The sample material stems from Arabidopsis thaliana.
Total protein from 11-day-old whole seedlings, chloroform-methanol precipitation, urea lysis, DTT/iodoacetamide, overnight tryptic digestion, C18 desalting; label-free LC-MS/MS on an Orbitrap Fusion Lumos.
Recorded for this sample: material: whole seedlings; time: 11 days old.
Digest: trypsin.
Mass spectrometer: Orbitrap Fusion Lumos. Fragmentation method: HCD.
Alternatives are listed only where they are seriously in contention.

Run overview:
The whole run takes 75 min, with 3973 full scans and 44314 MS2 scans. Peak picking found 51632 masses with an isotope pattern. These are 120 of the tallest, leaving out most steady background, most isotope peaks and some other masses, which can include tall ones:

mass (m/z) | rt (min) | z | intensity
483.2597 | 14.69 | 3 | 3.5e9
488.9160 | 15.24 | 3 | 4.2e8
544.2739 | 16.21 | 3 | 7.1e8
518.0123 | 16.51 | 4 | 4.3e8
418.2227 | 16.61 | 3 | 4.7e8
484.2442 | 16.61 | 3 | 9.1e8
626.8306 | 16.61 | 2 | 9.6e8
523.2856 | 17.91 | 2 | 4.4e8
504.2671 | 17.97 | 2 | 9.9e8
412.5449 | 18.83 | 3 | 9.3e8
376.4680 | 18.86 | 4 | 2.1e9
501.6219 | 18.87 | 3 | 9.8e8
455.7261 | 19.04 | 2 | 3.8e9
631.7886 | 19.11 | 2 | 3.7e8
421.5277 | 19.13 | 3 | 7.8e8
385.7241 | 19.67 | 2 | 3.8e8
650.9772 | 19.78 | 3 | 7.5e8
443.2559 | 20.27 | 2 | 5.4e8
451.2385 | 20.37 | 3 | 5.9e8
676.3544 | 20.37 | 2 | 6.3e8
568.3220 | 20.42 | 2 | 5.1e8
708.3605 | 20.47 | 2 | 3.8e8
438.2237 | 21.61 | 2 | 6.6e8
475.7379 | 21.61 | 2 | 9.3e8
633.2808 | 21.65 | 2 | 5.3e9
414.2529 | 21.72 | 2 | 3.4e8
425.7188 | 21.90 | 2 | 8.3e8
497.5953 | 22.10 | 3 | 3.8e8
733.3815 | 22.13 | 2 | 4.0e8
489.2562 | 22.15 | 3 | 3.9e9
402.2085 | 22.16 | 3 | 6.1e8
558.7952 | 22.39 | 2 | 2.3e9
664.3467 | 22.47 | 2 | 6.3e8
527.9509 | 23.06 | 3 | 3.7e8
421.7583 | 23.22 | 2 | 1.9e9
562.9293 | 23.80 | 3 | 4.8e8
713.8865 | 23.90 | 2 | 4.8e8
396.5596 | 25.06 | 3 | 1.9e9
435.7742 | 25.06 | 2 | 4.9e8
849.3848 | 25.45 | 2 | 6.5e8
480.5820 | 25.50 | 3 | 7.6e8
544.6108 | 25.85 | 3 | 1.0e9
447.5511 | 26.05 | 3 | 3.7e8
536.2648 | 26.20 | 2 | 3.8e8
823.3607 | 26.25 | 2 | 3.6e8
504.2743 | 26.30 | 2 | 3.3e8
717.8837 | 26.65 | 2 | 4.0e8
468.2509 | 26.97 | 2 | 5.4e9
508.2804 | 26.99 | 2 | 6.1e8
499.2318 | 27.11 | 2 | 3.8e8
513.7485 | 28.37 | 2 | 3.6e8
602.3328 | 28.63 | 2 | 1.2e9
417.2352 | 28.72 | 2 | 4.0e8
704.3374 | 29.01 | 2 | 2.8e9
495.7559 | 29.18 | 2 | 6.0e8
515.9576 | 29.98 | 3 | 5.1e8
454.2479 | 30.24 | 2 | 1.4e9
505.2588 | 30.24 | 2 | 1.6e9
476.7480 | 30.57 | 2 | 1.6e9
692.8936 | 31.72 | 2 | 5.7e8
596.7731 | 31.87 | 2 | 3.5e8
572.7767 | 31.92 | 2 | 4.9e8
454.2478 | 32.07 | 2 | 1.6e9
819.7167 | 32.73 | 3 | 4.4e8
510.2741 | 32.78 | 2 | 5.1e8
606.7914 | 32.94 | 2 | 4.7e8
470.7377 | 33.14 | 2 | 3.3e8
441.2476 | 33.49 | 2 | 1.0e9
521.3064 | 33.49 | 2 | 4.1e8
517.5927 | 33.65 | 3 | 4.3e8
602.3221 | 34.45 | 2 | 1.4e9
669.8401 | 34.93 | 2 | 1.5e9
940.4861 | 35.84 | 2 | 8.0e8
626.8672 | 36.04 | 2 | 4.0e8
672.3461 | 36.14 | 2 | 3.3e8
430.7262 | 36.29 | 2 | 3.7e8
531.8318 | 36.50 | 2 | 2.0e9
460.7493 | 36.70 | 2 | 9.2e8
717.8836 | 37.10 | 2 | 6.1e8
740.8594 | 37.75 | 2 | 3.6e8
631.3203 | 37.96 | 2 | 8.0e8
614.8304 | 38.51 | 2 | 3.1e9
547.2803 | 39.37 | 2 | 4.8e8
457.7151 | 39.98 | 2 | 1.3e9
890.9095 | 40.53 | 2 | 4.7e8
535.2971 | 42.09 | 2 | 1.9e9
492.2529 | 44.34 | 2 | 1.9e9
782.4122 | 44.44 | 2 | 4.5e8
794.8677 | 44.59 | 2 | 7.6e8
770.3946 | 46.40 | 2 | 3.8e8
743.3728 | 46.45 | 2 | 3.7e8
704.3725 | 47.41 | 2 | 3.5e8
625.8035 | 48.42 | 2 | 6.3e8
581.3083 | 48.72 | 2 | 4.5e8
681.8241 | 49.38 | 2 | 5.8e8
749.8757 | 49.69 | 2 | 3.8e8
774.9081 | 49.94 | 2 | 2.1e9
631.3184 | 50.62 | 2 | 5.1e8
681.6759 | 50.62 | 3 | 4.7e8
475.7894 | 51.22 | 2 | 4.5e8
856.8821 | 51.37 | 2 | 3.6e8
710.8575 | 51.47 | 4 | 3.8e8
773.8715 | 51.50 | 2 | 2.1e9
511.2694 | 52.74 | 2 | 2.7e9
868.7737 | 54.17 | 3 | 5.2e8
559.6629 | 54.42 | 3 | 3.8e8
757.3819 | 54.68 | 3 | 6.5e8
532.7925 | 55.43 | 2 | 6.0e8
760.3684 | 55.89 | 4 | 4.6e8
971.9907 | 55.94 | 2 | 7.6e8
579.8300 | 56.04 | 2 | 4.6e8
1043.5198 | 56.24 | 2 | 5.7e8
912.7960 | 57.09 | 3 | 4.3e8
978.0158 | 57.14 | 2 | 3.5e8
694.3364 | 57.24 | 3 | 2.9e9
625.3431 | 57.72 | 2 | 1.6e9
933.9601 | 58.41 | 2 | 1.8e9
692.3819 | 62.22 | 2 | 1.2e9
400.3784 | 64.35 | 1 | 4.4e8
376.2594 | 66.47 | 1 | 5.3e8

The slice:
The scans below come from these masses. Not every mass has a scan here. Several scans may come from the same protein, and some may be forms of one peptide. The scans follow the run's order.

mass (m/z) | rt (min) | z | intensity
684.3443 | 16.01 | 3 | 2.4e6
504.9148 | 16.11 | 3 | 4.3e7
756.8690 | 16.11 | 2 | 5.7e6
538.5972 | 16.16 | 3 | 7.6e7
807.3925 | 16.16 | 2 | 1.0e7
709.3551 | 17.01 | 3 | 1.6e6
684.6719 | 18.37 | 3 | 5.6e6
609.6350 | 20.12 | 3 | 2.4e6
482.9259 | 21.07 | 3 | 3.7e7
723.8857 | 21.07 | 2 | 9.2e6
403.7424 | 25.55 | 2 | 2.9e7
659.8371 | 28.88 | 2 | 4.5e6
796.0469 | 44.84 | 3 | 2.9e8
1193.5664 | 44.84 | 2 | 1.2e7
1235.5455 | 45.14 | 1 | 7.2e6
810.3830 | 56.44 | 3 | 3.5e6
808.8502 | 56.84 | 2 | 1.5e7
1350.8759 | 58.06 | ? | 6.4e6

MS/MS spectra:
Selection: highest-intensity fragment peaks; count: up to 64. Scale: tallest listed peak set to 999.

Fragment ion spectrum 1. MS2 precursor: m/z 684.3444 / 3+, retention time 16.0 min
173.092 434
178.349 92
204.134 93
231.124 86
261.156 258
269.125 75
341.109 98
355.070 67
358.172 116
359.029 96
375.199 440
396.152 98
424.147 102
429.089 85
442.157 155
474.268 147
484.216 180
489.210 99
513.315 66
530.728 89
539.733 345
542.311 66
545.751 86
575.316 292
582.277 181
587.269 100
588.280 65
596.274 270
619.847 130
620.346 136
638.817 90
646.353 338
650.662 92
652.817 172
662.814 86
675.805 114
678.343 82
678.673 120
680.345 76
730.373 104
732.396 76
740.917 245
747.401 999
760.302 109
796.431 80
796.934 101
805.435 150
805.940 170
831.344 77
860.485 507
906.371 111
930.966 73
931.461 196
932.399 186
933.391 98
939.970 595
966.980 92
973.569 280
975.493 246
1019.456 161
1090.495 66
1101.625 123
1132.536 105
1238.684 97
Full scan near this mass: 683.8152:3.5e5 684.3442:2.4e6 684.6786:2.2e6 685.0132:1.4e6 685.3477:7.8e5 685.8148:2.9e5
Leading candidate: TAD[Dehydrated]GDEGGKHQLITATVNGGK
How sure: low, 45%
Lower-ranked matches: TADGD[Dehydrated]EGGKHQLITATVNGGK - low, 45%
Positional isomers that this scan does not fully resolve.
Source protein: Oxygen-evolving enhancer protein 2-1, chloroplastic (PSBP1, Q42029) (or a close relative)
What each peak is, assuming the first:
173.092 434 b2
178.349 92 ?
204.134 93 y2
231.124 86 ?
261.156 258 y3
269.125 75 ?
341.109 98 int AD[Dehydrated]GD
355.070 67 ?
358.172 116 y4-17
359.029 96 ?
375.199 440 y4
396.152 98 ?
424.147 102 b5-18
429.089 85 ?
442.157 155 b5
474.268 147 y5
484.216 180 ?
489.210 99 ?
513.315 66 ?
530.728 89 b11-18^2
539.733 345 b11^2
542.311 66 y11-18^2
545.751 86 ?
575.316 292 y6
582.277 181 ?
587.269 100 b12-18^2
588.280 65 ?
596.274 270 b12^2
619.847 130 y12^2
620.346 136 y12^2+i
638.817 90 ?
646.353 338 y7
650.662 92 y20^3
652.817 172 b13^2
662.814 86 ?
675.805 114 ?
678.343 82 prec-18^3
678.673 120 prec-17^3
680.345 76 ?
730.373 104 y8-17
732.396 76 y15-17^2
740.917 245 y15^2
747.401 999 y8
760.302 109 ?
796.431 80 y16-18^2
796.934 101 y16-18^2+i
805.435 150 y16^2
805.940 170 y16^2+i
831.344 77 ?
860.485 507 y9
906.371 111 ?
930.966 73 y19-18^2
931.461 196 y19-17^2
932.399 186 ?
933.391 98 ?
939.970 595 y19^2
966.980 92 y20-17^2
973.569 280 y10
975.493 246 y20^2
1019.456 161 ?
1090.495 66 ?
1101.625 123 y11
1132.536 105 ?
1238.684 97 y12

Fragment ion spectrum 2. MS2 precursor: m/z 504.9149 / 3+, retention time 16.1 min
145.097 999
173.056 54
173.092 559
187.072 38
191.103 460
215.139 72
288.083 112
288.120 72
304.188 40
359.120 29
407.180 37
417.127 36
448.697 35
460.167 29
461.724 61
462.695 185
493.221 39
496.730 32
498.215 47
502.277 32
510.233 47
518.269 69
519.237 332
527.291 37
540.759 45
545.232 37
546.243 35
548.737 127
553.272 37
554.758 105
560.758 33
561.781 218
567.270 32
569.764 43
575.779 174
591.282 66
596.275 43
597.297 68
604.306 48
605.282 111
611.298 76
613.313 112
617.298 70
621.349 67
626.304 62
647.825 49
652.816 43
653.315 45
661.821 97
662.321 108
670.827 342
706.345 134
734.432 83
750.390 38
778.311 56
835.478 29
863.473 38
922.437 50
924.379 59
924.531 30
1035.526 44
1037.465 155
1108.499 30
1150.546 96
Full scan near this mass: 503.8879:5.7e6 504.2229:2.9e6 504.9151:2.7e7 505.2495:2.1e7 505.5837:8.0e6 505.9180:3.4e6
Leading candidate: TADGDEGGKHQLITA
How sure: very high, 99%
Lower-ranked matches: -
Source protein: Oxygen-evolving enhancer protein 2-1, chloroplastic (PSBP1, Q42029) (or a close relative)
What each peak is:
145.097 999 a2
173.056 54 int DG
173.092 559 b2
187.072 38 int AD
191.103 460 y2
215.139 72 int IT
288.083 112 int DGD
288.120 72 b3
304.188 40 y3
359.120 29 int ADGD
407.180 37 ?
417.127 36 int DGDE
448.697 35 ?
460.167 29 b5
461.724 61 ?
462.695 185 ?
493.221 39 ?
496.730 32 ?
498.215 47 ?
502.277 32 ?
510.233 47 ?
518.269 69 ?
519.237 332 ?
527.291 37 y10^2
540.759 45 ?
545.232 37 ?
546.243 35 ?
548.737 127 b11^2
553.272 37 ?
554.758 105 ?
560.758 33 ?
561.781 218 ?
567.270 32 ?
569.764 43 ?
575.779 174 ?
591.282 66 ?
596.275 43 b12-18^2
597.297 68 ?
604.306 48 y12-18^2
605.282 111 b12^2
611.298 76 ?
613.313 112 y12^2
617.298 70 ?
621.349 67 ?
626.304 62 ?
647.825 49 ?
652.816 43 b13-18^2
653.315 45 b13-18^2+i
661.821 97 b13^2
662.321 108 b13^2+i
670.827 342 y13^2
706.345 134 y14^2
734.432 83 ?
750.390 38 ?
778.311 56 ?
835.478 29 ?
863.473 38 ?
922.437 50 ?
924.379 59 ?
924.531 30 y9
1035.526 44 ?
1037.465 155 ?
1108.499 30 ?
1150.546 96 ?

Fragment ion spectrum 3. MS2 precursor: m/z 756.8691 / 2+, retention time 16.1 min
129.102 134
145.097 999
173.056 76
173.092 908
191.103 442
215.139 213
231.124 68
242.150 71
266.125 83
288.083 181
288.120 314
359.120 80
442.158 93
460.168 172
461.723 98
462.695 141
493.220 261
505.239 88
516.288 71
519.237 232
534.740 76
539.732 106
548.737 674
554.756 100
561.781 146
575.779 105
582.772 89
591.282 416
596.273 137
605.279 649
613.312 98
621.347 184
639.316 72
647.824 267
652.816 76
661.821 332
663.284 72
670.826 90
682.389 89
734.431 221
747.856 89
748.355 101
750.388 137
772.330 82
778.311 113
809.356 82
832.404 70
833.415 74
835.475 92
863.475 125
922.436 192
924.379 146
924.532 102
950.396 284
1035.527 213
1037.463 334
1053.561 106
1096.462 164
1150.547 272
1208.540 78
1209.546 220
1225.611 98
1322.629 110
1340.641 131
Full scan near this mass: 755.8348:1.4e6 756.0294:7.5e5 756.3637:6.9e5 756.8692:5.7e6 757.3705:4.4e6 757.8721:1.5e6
The same neutral mass as scan 2, at another charge and at about the same time. Recurring here: scan 2's b5, b11^2, b12^2, b13^2, y2, y9, y12^2 and y13^2.
Leading candidate: TADGDEGGKHQLITA
How sure: very high, 99%
Lower-ranked matches: -
Source protein: Oxygen-evolving enhancer protein 2-1, chloroplastic (PSBP1, Q42029) (or a close relative)
What each peak is:
129.102 134 ?
145.097 999 a2
173.056 76 int DG
173.092 908 b2
191.103 442 y2
215.139 213 int IT
231.124 68 ?
242.150 71 int QL
266.125 83 int HQ
288.083 181 int DGD
288.120 314 b3
359.120 80 int ADGD
442.158 93 b5-18
460.168 172 b5
461.723 98 ?
462.695 141 ?
493.220 261 ?
505.239 88 ?
516.288 71 ?
519.237 232 ?
534.740 76 ?
539.732 106 b11-18^2
548.737 674 b11^2
554.756 100 ?
561.781 146 ?
575.779 105 ?
582.772 89 ?
591.282 416 ?
596.273 137 b12-18^2
605.279 649 b12^2
613.312 98 y12^2
621.347 184 ?
639.316 72 ?
647.824 267 ?
652.816 76 b13-18^2
661.821 332 b13^2
663.284 72 ?
670.826 90 y13^2
682.389 89 y6
734.431 221 ?
747.856 89 ?
748.355 101 prec-17^2
750.388 137 ?
772.330 82 ?
778.311 113 ?
809.356 82 ?
832.404 70 ?
833.415 74 ?
835.475 92 ?
863.475 125 ?
922.436 192 ?
924.379 146 ?
924.532 102 y9
950.396 284 b10-18
1035.527 213 ?
1037.463 334 ?
1053.561 106 y10
1096.462 164 b11
1150.547 272 ?
1208.540 78 ?
1209.546 220 b12
1225.611 98 y12
1322.629 110 b13
1340.641 131 y13

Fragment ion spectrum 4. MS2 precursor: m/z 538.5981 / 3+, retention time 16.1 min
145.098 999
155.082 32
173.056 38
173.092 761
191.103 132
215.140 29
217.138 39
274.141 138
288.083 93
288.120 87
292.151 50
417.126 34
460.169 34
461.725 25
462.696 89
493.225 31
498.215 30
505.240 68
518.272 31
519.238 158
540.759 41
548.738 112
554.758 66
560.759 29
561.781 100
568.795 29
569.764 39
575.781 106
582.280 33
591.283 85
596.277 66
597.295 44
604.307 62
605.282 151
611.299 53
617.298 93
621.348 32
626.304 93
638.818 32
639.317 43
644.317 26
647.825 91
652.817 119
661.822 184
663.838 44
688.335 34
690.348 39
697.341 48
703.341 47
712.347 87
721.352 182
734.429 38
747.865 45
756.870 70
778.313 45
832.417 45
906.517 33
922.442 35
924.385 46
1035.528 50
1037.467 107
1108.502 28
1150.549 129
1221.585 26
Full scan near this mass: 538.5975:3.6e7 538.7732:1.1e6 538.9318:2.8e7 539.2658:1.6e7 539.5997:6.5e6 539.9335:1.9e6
Relative to scan 3, the neutral mass is about 101.05 Da heavier. Recurring here: scan 3's b2, b3, b5, b11^2, b12^2 and b13^2. Shifted by that mass, divided by the ion's charge: that scan's y2 to 292.15 (y3 here), y12^2 to 663.84 (y13^2 here), y13^2 to 721.35 (y14^2 here).
Leading candidate: TADGDEGGKHQLITAT
How sure: very high, 99%
Lower-ranked matches: -
Source protein: Oxygen-evolving enhancer protein 2-1, chloroplastic (PSBP1, Q42029) (or a close relative)
What each peak is:
145.098 999 a2
155.082 32 b2-18
173.056 38 int DG
173.092 761 b2
191.103 132 y2
215.140 29 int IT
217.138 39 ?
274.141 138 y3-18
288.083 93 int DGD
288.120 87 b3
292.151 50 y3
417.126 34 int DGDE
460.169 34 b5
461.725 25 ?
462.696 89 ?
493.225 31 ?
498.215 30 ?
505.240 68 ?
518.272 31 ?
519.238 158 ?
540.759 41 ?
548.738 112 b11^2
554.758 66 ?
560.759 29 ?
561.781 100 ?
568.795 29 ?
569.764 39 ?
575.781 106 ?
582.280 33 ?
591.283 85 ?
596.277 66 b12-18^2
597.295 44 ?
604.307 62 ?
605.282 151 b12^2
611.299 53 ?
617.298 93 ?
621.348 32 ?
626.304 93 ?
638.818 32 ?
639.317 43 ?
644.317 26 ?
647.825 91 ?
652.817 119 b13-18^2
661.822 184 b13^2
663.838 44 y13^2
688.335 34 ?
690.348 39 ?
697.341 48 ?
703.341 47 b14-18^2
712.347 87 b14^2
721.352 182 y14^2
734.429 38 ?
747.865 45 b15^2
756.870 70 y15^2
778.313 45 ?
832.417 45 ?
906.517 33 ?
922.442 35 ?
924.385 46 ?
1035.528 50 ?
1037.467 107 ?
1108.502 28 ?
1150.549 129 ?
1221.585 26 ?

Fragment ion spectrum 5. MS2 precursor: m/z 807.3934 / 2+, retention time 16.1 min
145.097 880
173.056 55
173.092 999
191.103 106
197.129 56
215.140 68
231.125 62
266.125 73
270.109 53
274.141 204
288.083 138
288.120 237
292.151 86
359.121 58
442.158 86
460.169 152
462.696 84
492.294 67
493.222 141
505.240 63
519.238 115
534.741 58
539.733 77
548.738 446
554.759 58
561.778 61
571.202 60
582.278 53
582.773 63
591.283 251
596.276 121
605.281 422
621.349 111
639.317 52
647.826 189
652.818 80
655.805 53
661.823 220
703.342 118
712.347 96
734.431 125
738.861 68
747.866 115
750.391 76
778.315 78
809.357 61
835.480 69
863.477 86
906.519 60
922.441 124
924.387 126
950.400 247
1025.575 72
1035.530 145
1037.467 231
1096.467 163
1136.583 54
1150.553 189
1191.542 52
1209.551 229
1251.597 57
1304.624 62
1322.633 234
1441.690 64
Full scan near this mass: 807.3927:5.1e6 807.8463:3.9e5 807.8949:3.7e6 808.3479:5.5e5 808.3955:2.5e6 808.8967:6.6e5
Same neutral mass as scan 4, at another charge and at about the same time. Shared peaks include scan 4's b5, b11^2, b12^2, b13^2, b14^2, b15^2, y2 and y3.
Leading candidate: TADGDEGGKHQLITAT
How sure: very high, 99%
Lower-ranked matches: -
Source protein: Oxygen-evolving enhancer protein 2-1, chloroplastic (PSBP1, Q42029) (or a close relative)
What each peak is:
145.097 880 a2
173.056 55 int DG
173.092 999 b2
191.103 106 y2
197.129 56 int IT-18
215.140 68 int IT
231.125 62 ?
266.125 73 int HQ
270.109 53 b3-18
274.141 204 y3-18
288.083 138 int DGD
288.120 237 b3
292.151 86 y3
359.121 58 int ADGD
442.158 86 b5-18
460.169 152 b5
462.696 84 ?
492.294 67 int HQLI
493.222 141 ?
505.240 63 ?
519.238 115 ?
534.741 58 ?
539.733 77 b11-18^2
548.738 446 b11^2
554.759 58 ?
561.778 61 ?
571.202 60 b6-18
582.278 53 ?
582.773 63 ?
591.283 251 ?
596.276 121 b12-18^2
605.281 422 b12^2
621.349 111 ?
639.317 52 ?
647.826 189 ?
652.818 80 b13-18^2
655.805 53 ?
661.823 220 b13^2
703.342 118 b14-18^2
712.347 96 b14^2
734.431 125 ?
738.861 68 b15-18^2
747.866 115 b15^2
750.391 76 ?
778.315 78 ?
809.357 61 ?
835.480 69 ?
863.477 86 ?
906.519 60 ?
922.441 124 ?
924.387 126 ?
950.400 247 b10-18
1025.575 72 y10
1035.530 145 ?
1037.467 231 ?
1096.467 163 b11
1136.583 54 ?
1150.553 189 ?
1191.542 52 b12-18
1209.551 229 b12
1251.597 57 ?
1304.624 62 b13-18
1322.633 234 b13
1441.690 64 y14

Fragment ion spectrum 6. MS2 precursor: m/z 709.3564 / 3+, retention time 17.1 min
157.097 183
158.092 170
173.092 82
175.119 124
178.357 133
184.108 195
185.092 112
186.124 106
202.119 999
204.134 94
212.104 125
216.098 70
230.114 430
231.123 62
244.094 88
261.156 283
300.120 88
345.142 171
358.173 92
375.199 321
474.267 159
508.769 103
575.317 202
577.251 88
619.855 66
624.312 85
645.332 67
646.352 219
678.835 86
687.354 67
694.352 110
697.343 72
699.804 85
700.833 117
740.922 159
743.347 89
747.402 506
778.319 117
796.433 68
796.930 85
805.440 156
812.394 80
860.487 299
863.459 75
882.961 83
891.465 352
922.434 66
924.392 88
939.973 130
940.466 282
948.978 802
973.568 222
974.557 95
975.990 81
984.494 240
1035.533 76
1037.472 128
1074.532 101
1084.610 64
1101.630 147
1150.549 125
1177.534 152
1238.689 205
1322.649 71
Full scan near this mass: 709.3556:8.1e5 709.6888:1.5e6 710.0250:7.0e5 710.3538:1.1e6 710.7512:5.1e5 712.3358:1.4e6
Leading candidate: [Carbamidomethyl]-TADGDEGGKHQLITATVNGGK
How sure: moderate, 80%
Lower-ranked matches: -
Source protein: Oxygen-evolving enhancer protein 2-1, chloroplastic (PSBP1, Q42029) (or a close relative), if the peptide is right
What each peak is:
157.097 183 ?
158.092 170 ?
173.092 82 int TA
175.119 124 ?
178.357 133 ?
184.108 195 ?
185.092 112 ?
186.124 106 y2-18
202.119 999 a2
204.134 94 y2
212.104 125 b2-18
216.098 70 ?
230.114 430 b2
231.123 62 ?
244.094 88 int ADG
261.156 283 y3
300.120 88 ?
345.142 171 b3
358.173 92 y4-17
375.199 321 y4
474.267 159 y5
508.769 103 ?
575.317 202 y6
577.251 88 b11^2
619.855 66 y12^2
624.312 85 ?
645.332 67 ?
646.352 219 y7
678.835 86 ?
687.354 67 ?
694.352 110 ?
697.343 72 ?
699.804 85 ?
700.833 117 ?
740.922 159 y15^2
743.347 89 ?
747.402 506 y8
778.319 117 ?
796.433 68 y16-18^2
796.930 85 y16-17^2
805.440 156 y16^2
812.394 80 ?
860.487 299 y9
863.459 75 ?
882.961 83 ?
891.465 352 y18^2
922.434 66 ?
924.392 88 ?
939.973 130 y19-18^2
940.466 282 y19-17^2
948.978 802 y19^2
973.568 222 y10
974.557 95 ?
975.990 81 y20-17^2
984.494 240 y20^2
1035.533 76 ?
1037.472 128 ?
1074.532 101 ?
1084.610 64 y11-17
1101.630 147 y11
1150.549 125 ?
1177.534 152 ?
1238.689 205 y12
1322.649 71 ?

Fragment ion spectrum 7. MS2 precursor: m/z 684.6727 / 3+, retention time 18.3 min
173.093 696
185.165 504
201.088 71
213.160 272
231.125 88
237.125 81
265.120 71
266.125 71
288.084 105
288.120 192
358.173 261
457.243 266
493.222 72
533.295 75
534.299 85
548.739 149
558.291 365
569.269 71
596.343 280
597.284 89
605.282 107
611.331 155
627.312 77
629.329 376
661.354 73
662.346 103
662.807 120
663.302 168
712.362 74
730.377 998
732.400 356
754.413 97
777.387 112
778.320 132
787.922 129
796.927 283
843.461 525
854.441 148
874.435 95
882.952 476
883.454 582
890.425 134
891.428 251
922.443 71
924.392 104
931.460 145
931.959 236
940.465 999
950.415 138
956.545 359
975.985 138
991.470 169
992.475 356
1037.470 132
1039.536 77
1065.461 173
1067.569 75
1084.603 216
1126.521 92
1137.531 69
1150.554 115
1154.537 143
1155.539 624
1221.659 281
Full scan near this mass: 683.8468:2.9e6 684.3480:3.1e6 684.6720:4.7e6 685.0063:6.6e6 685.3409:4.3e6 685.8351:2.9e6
Relative to scan 4, the neutral mass is about 438.22 Da heavier. Shared peaks include scan 4's b2, b3, b11^2 and b12^2. Shifted by that mass, divided by the ion's charge: scan 4's y2 to 629.33 (y7 here), y3 to 730.38 (y8 here), y13^2 to 882.95 (y18^2 here), y14^2 to 940.47 (y19^2 here), y15^2 to 975.99 (y20^2 here).
Leading candidate: TADGDEGGKHQLITATVN[Ammonia-loss]GGK
How sure: moderate, 70%
Lower-ranked matches: -
Source protein: Oxygen-evolving enhancer protein 2-1, chloroplastic (PSBP1, Q42029) (or a close relative), if the peptide is right
What each peak is:
173.093 696 b2
185.165 504 ?
201.088 71 ?
213.160 272 ?
231.125 88 ?
237.125 81 ?
265.120 71 ?
266.125 71 int HQ
288.084 105 int DGD
288.120 192 b3
358.173 261 y4
457.243 266 y5
493.222 72 ?
533.295 75 ?
534.299 85 ?
548.739 149 b11^2
558.291 365 y6
569.269 71 ?
596.343 280 ?
597.284 89 ?
605.282 107 b12^2
611.331 155 y12^2
627.312 77 y19^3
629.329 376 y7
661.354 73 ?
662.346 103 ?
662.807 120 ?
663.302 168 ?
712.362 74 y8-18
730.377 998 y8
732.400 356 y15^2
754.413 97 ?
777.387 112 ?
778.320 132 ?
787.922 129 y16-18^2
796.927 283 y16^2
843.461 525 y9
854.441 148 y17^2
874.435 95 y18-17^2
882.952 476 y18^2
883.454 582 y18^2+i
890.425 134 ?
891.428 251 ?
922.443 71 ?
924.392 104 ?
931.460 145 y19-18^2
931.959 236 y19-17^2
940.465 999 y19^2
950.415 138 ?
956.545 359 y10
975.985 138 y20^2
991.470 169 ?
992.475 356 ?
1037.470 132 ?
1039.536 77 ?
1065.461 173 ?
1067.569 75 y11-17
1084.603 216 y11
1126.521 92 ?
1137.531 69 ?
1150.554 115 ?
1154.537 143 ?
1155.539 624 ?
1221.659 281 y12

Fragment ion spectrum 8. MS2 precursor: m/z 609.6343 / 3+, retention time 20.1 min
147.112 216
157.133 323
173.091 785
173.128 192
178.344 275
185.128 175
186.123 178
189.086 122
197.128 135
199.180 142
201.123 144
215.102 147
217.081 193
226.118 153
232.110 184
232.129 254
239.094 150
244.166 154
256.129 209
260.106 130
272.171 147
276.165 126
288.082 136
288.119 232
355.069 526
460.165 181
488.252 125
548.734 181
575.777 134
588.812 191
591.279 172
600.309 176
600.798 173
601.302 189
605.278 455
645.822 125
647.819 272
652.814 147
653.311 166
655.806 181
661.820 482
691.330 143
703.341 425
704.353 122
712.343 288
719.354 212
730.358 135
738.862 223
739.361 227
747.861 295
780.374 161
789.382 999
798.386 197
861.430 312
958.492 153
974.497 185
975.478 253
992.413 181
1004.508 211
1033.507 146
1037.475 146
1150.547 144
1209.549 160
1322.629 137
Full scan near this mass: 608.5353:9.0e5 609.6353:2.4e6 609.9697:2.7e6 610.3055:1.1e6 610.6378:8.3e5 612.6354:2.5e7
Compared with scan 4, the neutral mass is about 213.11 Da heavier. Recurring here: scan 4's b2, b3, b5, b11^2, b12^2, b13^2, b14^2 and b15^2.
Leading candidate: TADGDEGGKHQLITATVN
How sure: very high, 99%
Lower-ranked matches: -
Source protein: Oxygen-evolving enhancer protein 2-1, chloroplastic (PSBP1, Q42029) (or a close relative)
What each peak is:
147.112 216 ?
157.133 323 ?
173.091 785 b2
173.128 192 int TV-28
178.344 275 ?
185.128 175 ?
186.123 178 int GK
189.086 122 ?
197.128 135 ?
199.180 142 ?
201.123 144 int TV
215.102 147 y2-17
217.081 193 ?
226.118 153 ?
232.110 184 ?
232.129 254 y2
239.094 150 ?
244.166 154 ?
256.129 209 ?
260.106 130 ?
272.171 147 ?
276.165 126 ?
288.082 136 int DGD
288.119 232 b3
355.069 526 ?
460.165 181 b5
488.252 125 ?
548.734 181 b11^2
575.777 134 ?
588.812 191 ?
591.279 172 ?
600.309 176 ?
600.798 173 ?
601.302 189 ?
605.278 455 b12^2
645.822 125 ?
647.819 272 ?
652.814 147 b13-18^2
653.311 166 b13-17^2
655.806 181 ?
661.820 482 b13^2
691.330 143 ?
703.341 425 b14-18^2
704.353 122 ?
712.343 288 b14^2
719.354 212 ?
730.358 135 ?
738.862 223 b15-18^2
739.361 227 b15-18^2+i
747.861 295 b15^2
780.374 161 ?
789.382 999 b16-18^2
798.386 197 b16^2
861.430 312 ?
958.492 153 ?
974.497 185 ?
975.478 253 ?
992.413 181 ?
1004.508 211 ?
1033.507 146 ?
1037.475 146 ?
1150.547 144 ?
1209.549 160 b12
1322.629 137 b13

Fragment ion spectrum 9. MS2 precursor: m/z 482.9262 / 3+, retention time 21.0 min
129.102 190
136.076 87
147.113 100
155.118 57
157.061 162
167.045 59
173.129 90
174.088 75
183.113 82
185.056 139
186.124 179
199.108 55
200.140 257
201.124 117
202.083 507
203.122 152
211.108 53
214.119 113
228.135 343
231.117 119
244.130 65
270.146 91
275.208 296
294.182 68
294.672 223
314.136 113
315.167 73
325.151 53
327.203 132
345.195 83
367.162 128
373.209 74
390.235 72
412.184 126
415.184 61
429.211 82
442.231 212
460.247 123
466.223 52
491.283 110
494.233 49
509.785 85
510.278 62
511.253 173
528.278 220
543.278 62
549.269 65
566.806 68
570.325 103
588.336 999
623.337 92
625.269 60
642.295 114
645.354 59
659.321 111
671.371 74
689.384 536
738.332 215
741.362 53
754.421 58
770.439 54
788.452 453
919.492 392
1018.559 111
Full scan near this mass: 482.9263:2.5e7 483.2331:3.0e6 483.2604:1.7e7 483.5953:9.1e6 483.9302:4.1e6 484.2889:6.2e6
Leading candidate: SNLNVMVTPTDKK
How sure: very high, 99%
Lower-ranked matches: -
Source protein: Oxygen-evolving enhancer protein 2-1, chloroplastic (PSBP1, Q42029)
What each peak is:
129.102 190 y1-18
136.076 87 ?
147.113 100 y1
155.118 57 ?
157.061 162 ?
167.045 59 ?
173.129 90 int VT-28
174.088 75 a2
183.113 82 int VT-18
185.056 139 b2-17
186.124 179 int NV-28
199.108 55 int TP
200.140 257 int NL-28
201.124 117 int VT
202.083 507 b2
203.122 152 int VM-28
211.108 53 ?
214.119 113 int NV
228.135 343 int NL
231.117 119 int VM
244.130 65 int DK
270.146 91 ?
275.208 296 y2
294.182 68 ?
294.672 223 y5^2
314.136 113 int PTD
315.167 73 b3
325.151 53 ?
327.203 132 int LNV
345.195 83 y6^2
367.162 128 ?
373.209 74 y3-17
390.235 72 y3
412.184 126 b4-17
415.184 61 int TPTD
429.211 82 b4
442.231 212 int PTDK
460.247 123 y8^2
466.223 52 ?
491.283 110 y4
494.233 49 ?
509.785 85 y9^2
510.278 62 ?
511.253 173 b5-17
528.278 220 b5
543.278 62 ?
549.269 65 ?
566.806 68 y10^2
570.325 103 y5-18
588.336 999 y5
623.337 92 ?
625.269 60 ?
642.295 114 b6-17
645.354 59 ?
659.321 111 b6
671.371 74 y6-18
689.384 536 y6
738.332 215 ?
741.362 53 b7-17
754.421 58 ?
770.439 54 y7-18
788.452 453 y7
919.492 392 y8
1018.559 111 y9

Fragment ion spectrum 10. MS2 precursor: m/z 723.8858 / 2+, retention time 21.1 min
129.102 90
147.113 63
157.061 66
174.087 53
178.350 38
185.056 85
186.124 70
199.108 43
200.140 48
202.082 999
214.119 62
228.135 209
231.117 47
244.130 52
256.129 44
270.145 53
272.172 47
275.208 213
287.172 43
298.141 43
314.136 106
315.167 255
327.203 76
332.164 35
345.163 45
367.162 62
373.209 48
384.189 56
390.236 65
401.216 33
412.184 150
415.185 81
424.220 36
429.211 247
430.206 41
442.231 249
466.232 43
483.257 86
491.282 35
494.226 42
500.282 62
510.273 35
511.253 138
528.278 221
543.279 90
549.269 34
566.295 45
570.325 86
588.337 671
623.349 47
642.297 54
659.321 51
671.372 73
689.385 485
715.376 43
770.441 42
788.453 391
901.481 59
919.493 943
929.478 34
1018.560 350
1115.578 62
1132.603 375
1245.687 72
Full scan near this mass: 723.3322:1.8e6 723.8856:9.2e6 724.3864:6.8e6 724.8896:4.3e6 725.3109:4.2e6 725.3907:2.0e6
The same neutral mass as scan 9, in a different charge state and at about the same time. Recurring here: that scan's y2, y3, y4, y5, y6, y7, y8 and y9.
Leading candidate: SNLNVMVTPTDKK
How sure: very high, 99%
Lower-ranked matches: -
Source protein: Oxygen-evolving enhancer protein 2-1, chloroplastic (PSBP1, Q42029)
What each peak is:
129.102 90 y1-18
147.113 63 y1
157.061 66 ?
174.087 53 a2
178.350 38 ?
185.056 85 b2-17
186.124 70 int NV-28
199.108 43 int TP
200.140 48 int NL-28
202.082 999 b2
214.119 62 int NV
228.135 209 int NL
231.117 47 int VM
244.130 52 int DK
256.129 44 ?
270.145 53 ?
272.172 47 ?
275.208 213 y2
287.172 43 a3
298.141 43 b3-17
314.136 106 int PTD
315.167 255 b3
327.203 76 int LNV
332.164 35 int MVT
345.163 45 ?
367.162 62 ?
373.209 48 y3-17
384.189 56 ?
390.236 65 y3
401.216 33 a4
412.184 150 b4-17
415.185 81 int TPTD
424.220 36 ?
429.211 247 b4
430.206 41 ?
442.231 249 int PTDK
466.232 43 ?
483.257 86 ?
491.282 35 y4
494.226 42 ?
500.282 62 a5
510.273 35 b5-18
511.253 138 b5-17
528.278 221 b5
543.279 90 ?
549.269 34 ?
566.295 45 ?
570.325 86 y5-18
588.337 671 y5
623.349 47 y11^2
642.297 54 b6-17
659.321 51 b6
671.372 73 y6-18
689.385 485 y6
715.376 43 prec-17^2
770.441 42 y7-18
788.453 391 y7
901.481 59 y8-18
919.493 943 y8
929.478 34 ?
1018.560 350 y9
1115.578 62 y10-17
1132.603 375 y10
1245.687 72 y11

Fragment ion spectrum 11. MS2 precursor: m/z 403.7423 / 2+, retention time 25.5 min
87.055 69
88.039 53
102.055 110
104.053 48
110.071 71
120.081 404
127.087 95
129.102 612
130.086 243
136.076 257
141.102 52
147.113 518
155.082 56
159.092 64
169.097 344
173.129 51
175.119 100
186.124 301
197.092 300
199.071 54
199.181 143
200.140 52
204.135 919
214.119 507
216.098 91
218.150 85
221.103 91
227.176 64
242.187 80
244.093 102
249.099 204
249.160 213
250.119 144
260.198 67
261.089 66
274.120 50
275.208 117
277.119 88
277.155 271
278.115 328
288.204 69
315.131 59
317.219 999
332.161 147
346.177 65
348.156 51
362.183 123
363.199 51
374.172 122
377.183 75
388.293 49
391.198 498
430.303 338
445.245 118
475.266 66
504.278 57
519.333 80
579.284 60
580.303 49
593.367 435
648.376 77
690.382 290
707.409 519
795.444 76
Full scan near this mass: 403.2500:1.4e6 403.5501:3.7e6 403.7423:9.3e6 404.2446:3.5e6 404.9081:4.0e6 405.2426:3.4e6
Leading candidate: VNYLLGK
How sure: very high, 99%
Lower-ranked matches: -
Source protein: Oxygen-evolving enhancer protein 2-1, chloroplastic (PSBP1, Q42029) (or a close relative)
What each peak is:
87.055 69 imm(N)
88.039 53 ?
102.055 110 ?
104.053 48 ?
110.071 71 ?
120.081 404 ?
127.087 95 ?
129.102 612 y1-18
130.086 243 y1-17
136.076 257 imm(Y)
141.102 52 ?
147.113 518 y1
155.082 56 ?
159.092 64 ?
169.097 344 ?
173.129 51 ?
175.119 100 ?
186.124 301 a2
197.092 300 b2-17
199.071 54 ?
199.181 143 int LL-28
200.140 52 ?
204.135 919 y2
214.119 507 b2
216.098 91 ?
218.150 85 ?
221.103 91 ?
227.176 64 int LL
242.187 80 ?
244.093 102 ?
249.099 204 ?
249.160 213 int YL-28
250.119 144 int NY-28
260.198 67 ?
261.089 66 ?
274.120 50 ?
275.208 117 ?
277.119 88 ?
277.155 271 int YL
278.115 328 int NY
288.204 69 ?
315.131 59 ?
317.219 999 y3
332.161 147 ?
346.177 65 ?
348.156 51 ?
362.183 123 ?
363.199 51 ?
374.172 122 ?
377.183 75 b3
388.293 49 ?
391.198 498 int NYL
430.303 338 y4
445.245 118 ?
475.266 66 ?
504.278 57 int NYLL
519.333 80 ?
579.284 60 ?
580.303 49 ?
593.367 435 y5
648.376 77 ?
690.382 290 y6-17
707.409 519 y6
795.444 76 ?

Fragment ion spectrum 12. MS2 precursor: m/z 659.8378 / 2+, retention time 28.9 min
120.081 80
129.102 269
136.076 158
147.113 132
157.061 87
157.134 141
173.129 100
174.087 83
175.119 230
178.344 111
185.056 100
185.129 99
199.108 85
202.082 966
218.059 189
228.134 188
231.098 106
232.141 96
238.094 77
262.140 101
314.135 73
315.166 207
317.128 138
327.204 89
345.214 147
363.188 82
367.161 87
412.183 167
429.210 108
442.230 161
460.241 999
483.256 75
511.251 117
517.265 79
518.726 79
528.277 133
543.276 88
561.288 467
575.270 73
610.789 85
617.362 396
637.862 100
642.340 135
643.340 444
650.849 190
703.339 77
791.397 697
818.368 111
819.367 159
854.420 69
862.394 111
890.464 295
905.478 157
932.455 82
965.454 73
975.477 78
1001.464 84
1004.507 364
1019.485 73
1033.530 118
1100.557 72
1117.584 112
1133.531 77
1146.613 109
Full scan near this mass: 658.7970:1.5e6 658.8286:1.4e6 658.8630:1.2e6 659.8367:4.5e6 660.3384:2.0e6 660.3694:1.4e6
Against scan 9, the neutral mass is about 128.10 Da lighter. Recurring here: that scan's b2, b3, b4, b5 and y1. Shifted by that mass: scan 9's y3 to 262.14 (y2 here), y4 to 363.19 (y3 here), y5 to 460.24 (y4 here), y6 to 561.29 (y5 here), y8 to 791.40 (y7 here).
Leading candidate: SNLNVMVTPTDK
How sure: very high, 99%
Lower-ranked matches: -
Source protein: Oxygen-evolving enhancer protein 2-1, chloroplastic (PSBP1, Q42029)
What each peak is:
120.081 80 ?
129.102 269 y1-18
136.076 158 ?
147.113 132 y1
157.061 87 ?
157.134 141 ?
173.129 100 ?
174.087 83 a2
175.119 230 ?
178.344 111 ?
185.056 100 b2-17
185.129 99 ?
199.108 85 int TP
202.082 966 b2
218.059 189 ?
228.134 188 int NL
231.098 106 ?
232.141 96 ?
238.094 77 ?
262.140 101 y2
314.135 73 int PTD
315.166 207 b3
317.128 138 ?
327.204 89 int LNV
345.214 147 ?
363.188 82 y3
367.161 87 ?
412.183 167 b4-17
429.210 108 b4
442.230 161 y4-18
460.241 999 y4
483.256 75 ?
511.251 117 b5-17
517.265 79 ?
518.726 79 ?
528.277 133 b5
543.276 88 y5-18
561.288 467 y5
575.270 73 ?
610.789 85 ?
617.362 396 ?
637.862 100 ?
642.340 135 y6-18
643.340 444 ?
650.849 190 ?
703.339 77 ?
791.397 697 y7
818.368 111 ?
819.367 159 ?
854.420 69 ?
862.394 111 ?
890.464 295 y8
905.478 157 ?
932.455 82 ?
965.454 73 ?
975.477 78 ?
1001.464 84 ?
1004.507 364 y9
1019.485 73 ?
1033.530 118 ?
1100.557 72 y10-17
1117.584 112 y10
1133.531 77 ?
1146.613 109 ?

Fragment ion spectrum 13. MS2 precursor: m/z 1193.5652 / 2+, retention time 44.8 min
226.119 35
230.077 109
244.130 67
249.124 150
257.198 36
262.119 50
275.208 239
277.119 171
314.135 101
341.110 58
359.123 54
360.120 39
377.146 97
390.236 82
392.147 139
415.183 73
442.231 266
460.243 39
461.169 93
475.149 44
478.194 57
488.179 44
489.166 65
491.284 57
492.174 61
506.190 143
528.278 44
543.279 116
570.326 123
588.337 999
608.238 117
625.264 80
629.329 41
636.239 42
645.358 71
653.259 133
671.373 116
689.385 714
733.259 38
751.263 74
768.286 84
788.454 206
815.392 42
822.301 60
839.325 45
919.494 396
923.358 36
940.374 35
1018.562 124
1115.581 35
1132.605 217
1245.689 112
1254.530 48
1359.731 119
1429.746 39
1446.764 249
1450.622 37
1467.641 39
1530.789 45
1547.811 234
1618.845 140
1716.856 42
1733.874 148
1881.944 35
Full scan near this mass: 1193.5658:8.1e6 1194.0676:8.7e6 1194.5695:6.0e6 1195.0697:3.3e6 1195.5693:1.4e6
Relative to scan 10, the neutral mass is about 939.36 Da heavier. The peaks in common include that scan's y4, y5, y6, y7, y8, y9, y10 and y11. Shifted by that mass: that scan's b3 to 1254.53 (b11 here), b5 to 1467.64 (b13 here).
Leading candidate: FEDNFDATSNLNVMVTPTDKK
How sure: very high, 99%
Lower-ranked matches: -
Source protein: Oxygen-evolving enhancer protein 2-1, chloroplastic (PSBP1, Q42029)
What each peak is:
226.119 35 ?
230.077 109 int DN
244.130 67 int DK
249.124 150 a2
257.198 36 y2-18
262.119 50 int NF
275.208 239 y2
277.119 171 b2
314.135 101 int PTD
341.110 58 int EDN-18
359.123 54 int EDN
360.120 39 ?
377.146 97 int DNF
390.236 82 y3
392.147 139 b3
415.183 73 int TPTD
442.231 266 int PTDK
460.243 39 ?
461.169 93 ?
475.149 44 ?
478.194 57 a4
488.179 44 b4-18
489.166 65 b4-17
491.284 57 y4
492.174 61 int DNFD
506.190 143 b4
528.278 44 ?
543.279 116 ?
570.326 123 y5-18
588.337 999 y5
608.238 117 ?
625.264 80 a5
629.329 41 ?
636.239 42 ?
645.358 71 ?
653.259 133 b5
671.373 116 y6-18
689.385 714 y6
733.259 38 ?
751.263 74 b6-17
768.286 84 b6
788.454 206 y7
815.392 42 ?
822.301 60 b7-17
839.325 45 b7
919.494 396 y8
923.358 36 ?
940.374 35 b8
1018.562 124 y9
1115.581 35 y10-17
1132.605 217 y10
1245.689 112 y11
1254.530 48 b11
1359.731 119 y12
1429.746 39 y13-17
1446.764 249 y13
1450.622 37 b13-17
1467.641 39 b13
1530.789 45 y14-17
1547.811 234 y14
1618.845 140 y15
1716.856 42 y16-17
1733.874 148 y16
1881.944 35 ?

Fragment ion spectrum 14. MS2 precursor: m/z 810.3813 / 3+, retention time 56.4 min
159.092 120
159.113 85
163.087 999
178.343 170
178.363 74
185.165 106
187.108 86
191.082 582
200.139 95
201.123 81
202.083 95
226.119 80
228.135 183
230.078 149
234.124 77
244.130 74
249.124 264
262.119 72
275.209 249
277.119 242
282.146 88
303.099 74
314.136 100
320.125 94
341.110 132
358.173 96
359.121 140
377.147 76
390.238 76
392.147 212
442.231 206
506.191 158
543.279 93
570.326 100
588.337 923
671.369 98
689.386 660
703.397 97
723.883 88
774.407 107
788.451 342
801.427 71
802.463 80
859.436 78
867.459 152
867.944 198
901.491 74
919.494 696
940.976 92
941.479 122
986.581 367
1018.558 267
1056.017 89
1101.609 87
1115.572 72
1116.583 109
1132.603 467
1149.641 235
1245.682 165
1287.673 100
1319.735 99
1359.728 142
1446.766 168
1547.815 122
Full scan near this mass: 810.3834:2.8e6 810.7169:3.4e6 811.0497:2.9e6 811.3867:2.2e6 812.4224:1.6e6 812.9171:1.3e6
Relative to scan 13, this peptide measures about 43.01 Da heavier. Shared peaks include that scan's y7, y8, y9, y10, y11, y12, y13 and y14. Shifted by that mass: scan 13's b2 to 320.13.
Leading candidate: [Carbamyl]-FEDNFDATSNLNVMVTPTDKK
How sure: moderate, 75%
Lower-ranked matches: -
Source protein: Oxygen-evolving enhancer protein 2-1, chloroplastic (PSBP1, Q42029), if the peptide is right
What each peak is:
159.092 120 ?
159.113 85 ?
163.087 999 a1
178.343 170 ?
178.363 74 ?
185.165 106 ?
187.108 86 y3-17^2
191.082 582 b1
200.139 95 int NL-28
201.123 81 int VT
202.083 95 int SN
226.119 80 ?
228.135 183 int NL
230.078 149 int DN
234.124 77 int NF-28
244.130 74 int DK
249.124 264 ?
262.119 72 int NF
275.209 249 y2
277.119 242 ?
282.146 88 ?
303.099 74 ?
314.136 100 int PTD
320.125 94 b2
341.110 132 int EDN-18
358.173 96 ?
359.121 140 int EDN
377.147 76 int DNF
390.238 76 y3
392.147 212 ?
442.231 206 int PTDK
506.191 158 int EDNF
543.279 93 ?
570.326 100 y5-18
588.337 923 y5
671.369 98 y6-18
689.386 660 y6
703.397 97 ?
723.883 88 y13^2
774.407 107 y14^2
788.451 342 y7
801.427 71 ?
802.463 80 ?
859.436 78 ?
867.459 152 ?
867.944 198 ?
901.491 74 y8-18
919.494 696 y8
940.976 92 y17^2
941.479 122 y17^2+i
986.581 367 ?
1018.558 267 y9
1056.017 89 ?
1101.609 87 ?
1115.572 72 y10-17
1116.583 109 ?
1132.603 467 y10
1149.641 235 ?
1245.682 165 y11
1287.673 100 ?
1319.735 99 ?
1359.728 142 y12
1446.766 168 y13
1547.815 122 y14

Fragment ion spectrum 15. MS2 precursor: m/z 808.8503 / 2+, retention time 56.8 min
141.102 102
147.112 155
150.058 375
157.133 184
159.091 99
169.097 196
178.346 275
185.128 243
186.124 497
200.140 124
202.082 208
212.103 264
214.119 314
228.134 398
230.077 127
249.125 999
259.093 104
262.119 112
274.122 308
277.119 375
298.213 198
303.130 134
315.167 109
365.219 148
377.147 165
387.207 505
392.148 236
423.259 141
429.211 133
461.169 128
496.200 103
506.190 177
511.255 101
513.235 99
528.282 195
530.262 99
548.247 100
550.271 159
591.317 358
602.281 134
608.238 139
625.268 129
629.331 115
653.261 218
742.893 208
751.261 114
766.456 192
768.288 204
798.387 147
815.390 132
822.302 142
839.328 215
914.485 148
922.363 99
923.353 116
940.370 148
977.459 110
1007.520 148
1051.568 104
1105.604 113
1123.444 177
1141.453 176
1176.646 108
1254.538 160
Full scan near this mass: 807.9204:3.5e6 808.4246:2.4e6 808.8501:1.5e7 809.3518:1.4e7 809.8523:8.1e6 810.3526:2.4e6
Compared with scan 13, the neutral mass is about 769.43 Da lighter. Shared peaks include that scan's b2, b3, b4, b5, b6, b7, b8 and b11. Moved by the same mass: scan 13's y9 to 249.13 (y2 here).
Leading candidate: FEDNFDATSNLNVM
How sure: very high, 99%
Lower-ranked matches: -
Source protein: Oxygen-evolving enhancer protein 2-1, chloroplastic (PSBP1, Q42029)
What each peak is:
141.102 102 ?
147.112 155 ?
150.058 375 y1
157.133 184 ?
159.091 99 ?
169.097 196 ?
178.346 275 ?
185.128 243 ?
186.124 497 ?
200.140 124 ?
202.082 208 ?
212.103 264 ?
214.119 314 ?
228.134 398 ?
230.077 127 ?
249.125 999 y2
259.093 104 ?
262.119 112 ?
274.122 308 ?
277.119 375 b2
298.213 198 ?
303.130 134 int TSN
315.167 109 int SNL
365.219 148 ?
377.147 165 int DNF
387.207 505 ?
392.148 236 b3
423.259 141 ?
429.211 133 int SNLN
461.169 128 ?
496.200 103 ?
506.190 177 b4
511.255 101 ?
513.235 99 ?
528.282 195 ?
530.262 99 ?
548.247 100 ?
550.271 159 ?
591.317 358 ?
602.281 134 ?
608.238 139 ?
625.268 129 a5
629.331 115 ?
653.261 218 b5
742.893 208 ?
751.261 114 b6-17
766.456 192 ?
768.288 204 b6
798.387 147 ?
815.390 132 ?
822.302 142 b7-17
839.328 215 b7
914.485 148 ?
922.363 99 b8-18
923.353 116 b8-17
940.370 148 b8
977.459 110 ?
1007.520 148 ?
1051.568 104 ?
1105.604 113 ?
1123.444 177 b10-18
1141.453 176 b10
1176.646 108 ?
1254.538 160 b11

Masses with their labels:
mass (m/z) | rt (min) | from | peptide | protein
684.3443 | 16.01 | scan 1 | TAD[Dehydrated]GDEGGKHQLITATVNGGK (site uncertain) | PSBP1 (or a close relative)
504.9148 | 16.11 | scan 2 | TADGDEGGKHQLITA | PSBP1 (or a close relative)
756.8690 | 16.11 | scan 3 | TADGDEGGKHQLITA | PSBP1 (or a close relative)
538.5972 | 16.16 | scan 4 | TADGDEGGKHQLITAT | PSBP1 (or a close relative)
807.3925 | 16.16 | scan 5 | TADGDEGGKHQLITAT | PSBP1 (or a close relative)
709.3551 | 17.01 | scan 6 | [Carbamidomethyl]-TADGDEGGKHQLITATVNGGK (uncertain) | PSBP1 (or a close relative), if the peptide is right
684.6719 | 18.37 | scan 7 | TADGDEGGKHQLITATVN[Ammonia-loss]GGK (uncertain) | PSBP1 (or a close relative), if the peptide is right
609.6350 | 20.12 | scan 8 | TADGDEGGKHQLITATVN | PSBP1 (or a close relative)
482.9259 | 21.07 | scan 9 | SNLNVMVTPTDKK | PSBP1
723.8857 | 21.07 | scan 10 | SNLNVMVTPTDKK | PSBP1
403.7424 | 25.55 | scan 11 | VNYLLGK | PSBP1 (or a close relative)
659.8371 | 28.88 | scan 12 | SNLNVMVTPTDK | PSBP1
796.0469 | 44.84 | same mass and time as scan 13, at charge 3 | FEDNFDATSNLNVMVTPTDKK | PSBP1
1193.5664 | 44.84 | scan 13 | FEDNFDATSNLNVMVTPTDKK | PSBP1
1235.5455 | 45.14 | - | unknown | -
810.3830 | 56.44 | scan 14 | [Carbamyl]-FEDNFDATSNLNVMVTPTDKK (uncertain) | PSBP1, if the peptide is right
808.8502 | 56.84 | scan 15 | FEDNFDATSNLNVM | PSBP1
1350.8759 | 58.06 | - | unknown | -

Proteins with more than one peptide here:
- Scans 1, 2, 3, 4, 5, 8, 9, 10, 11, 12, 13 and 15: 9 peptides of Oxygen-evolving enhancer protein 2-1, chloroplastic (PSBP1, Q42029). These scans cover residues 126-146, 161-167 and 212-232 of its 263 residues. 5 of the peptides could also come from a close relative. Scans 6, 7 and 14 may belong here too.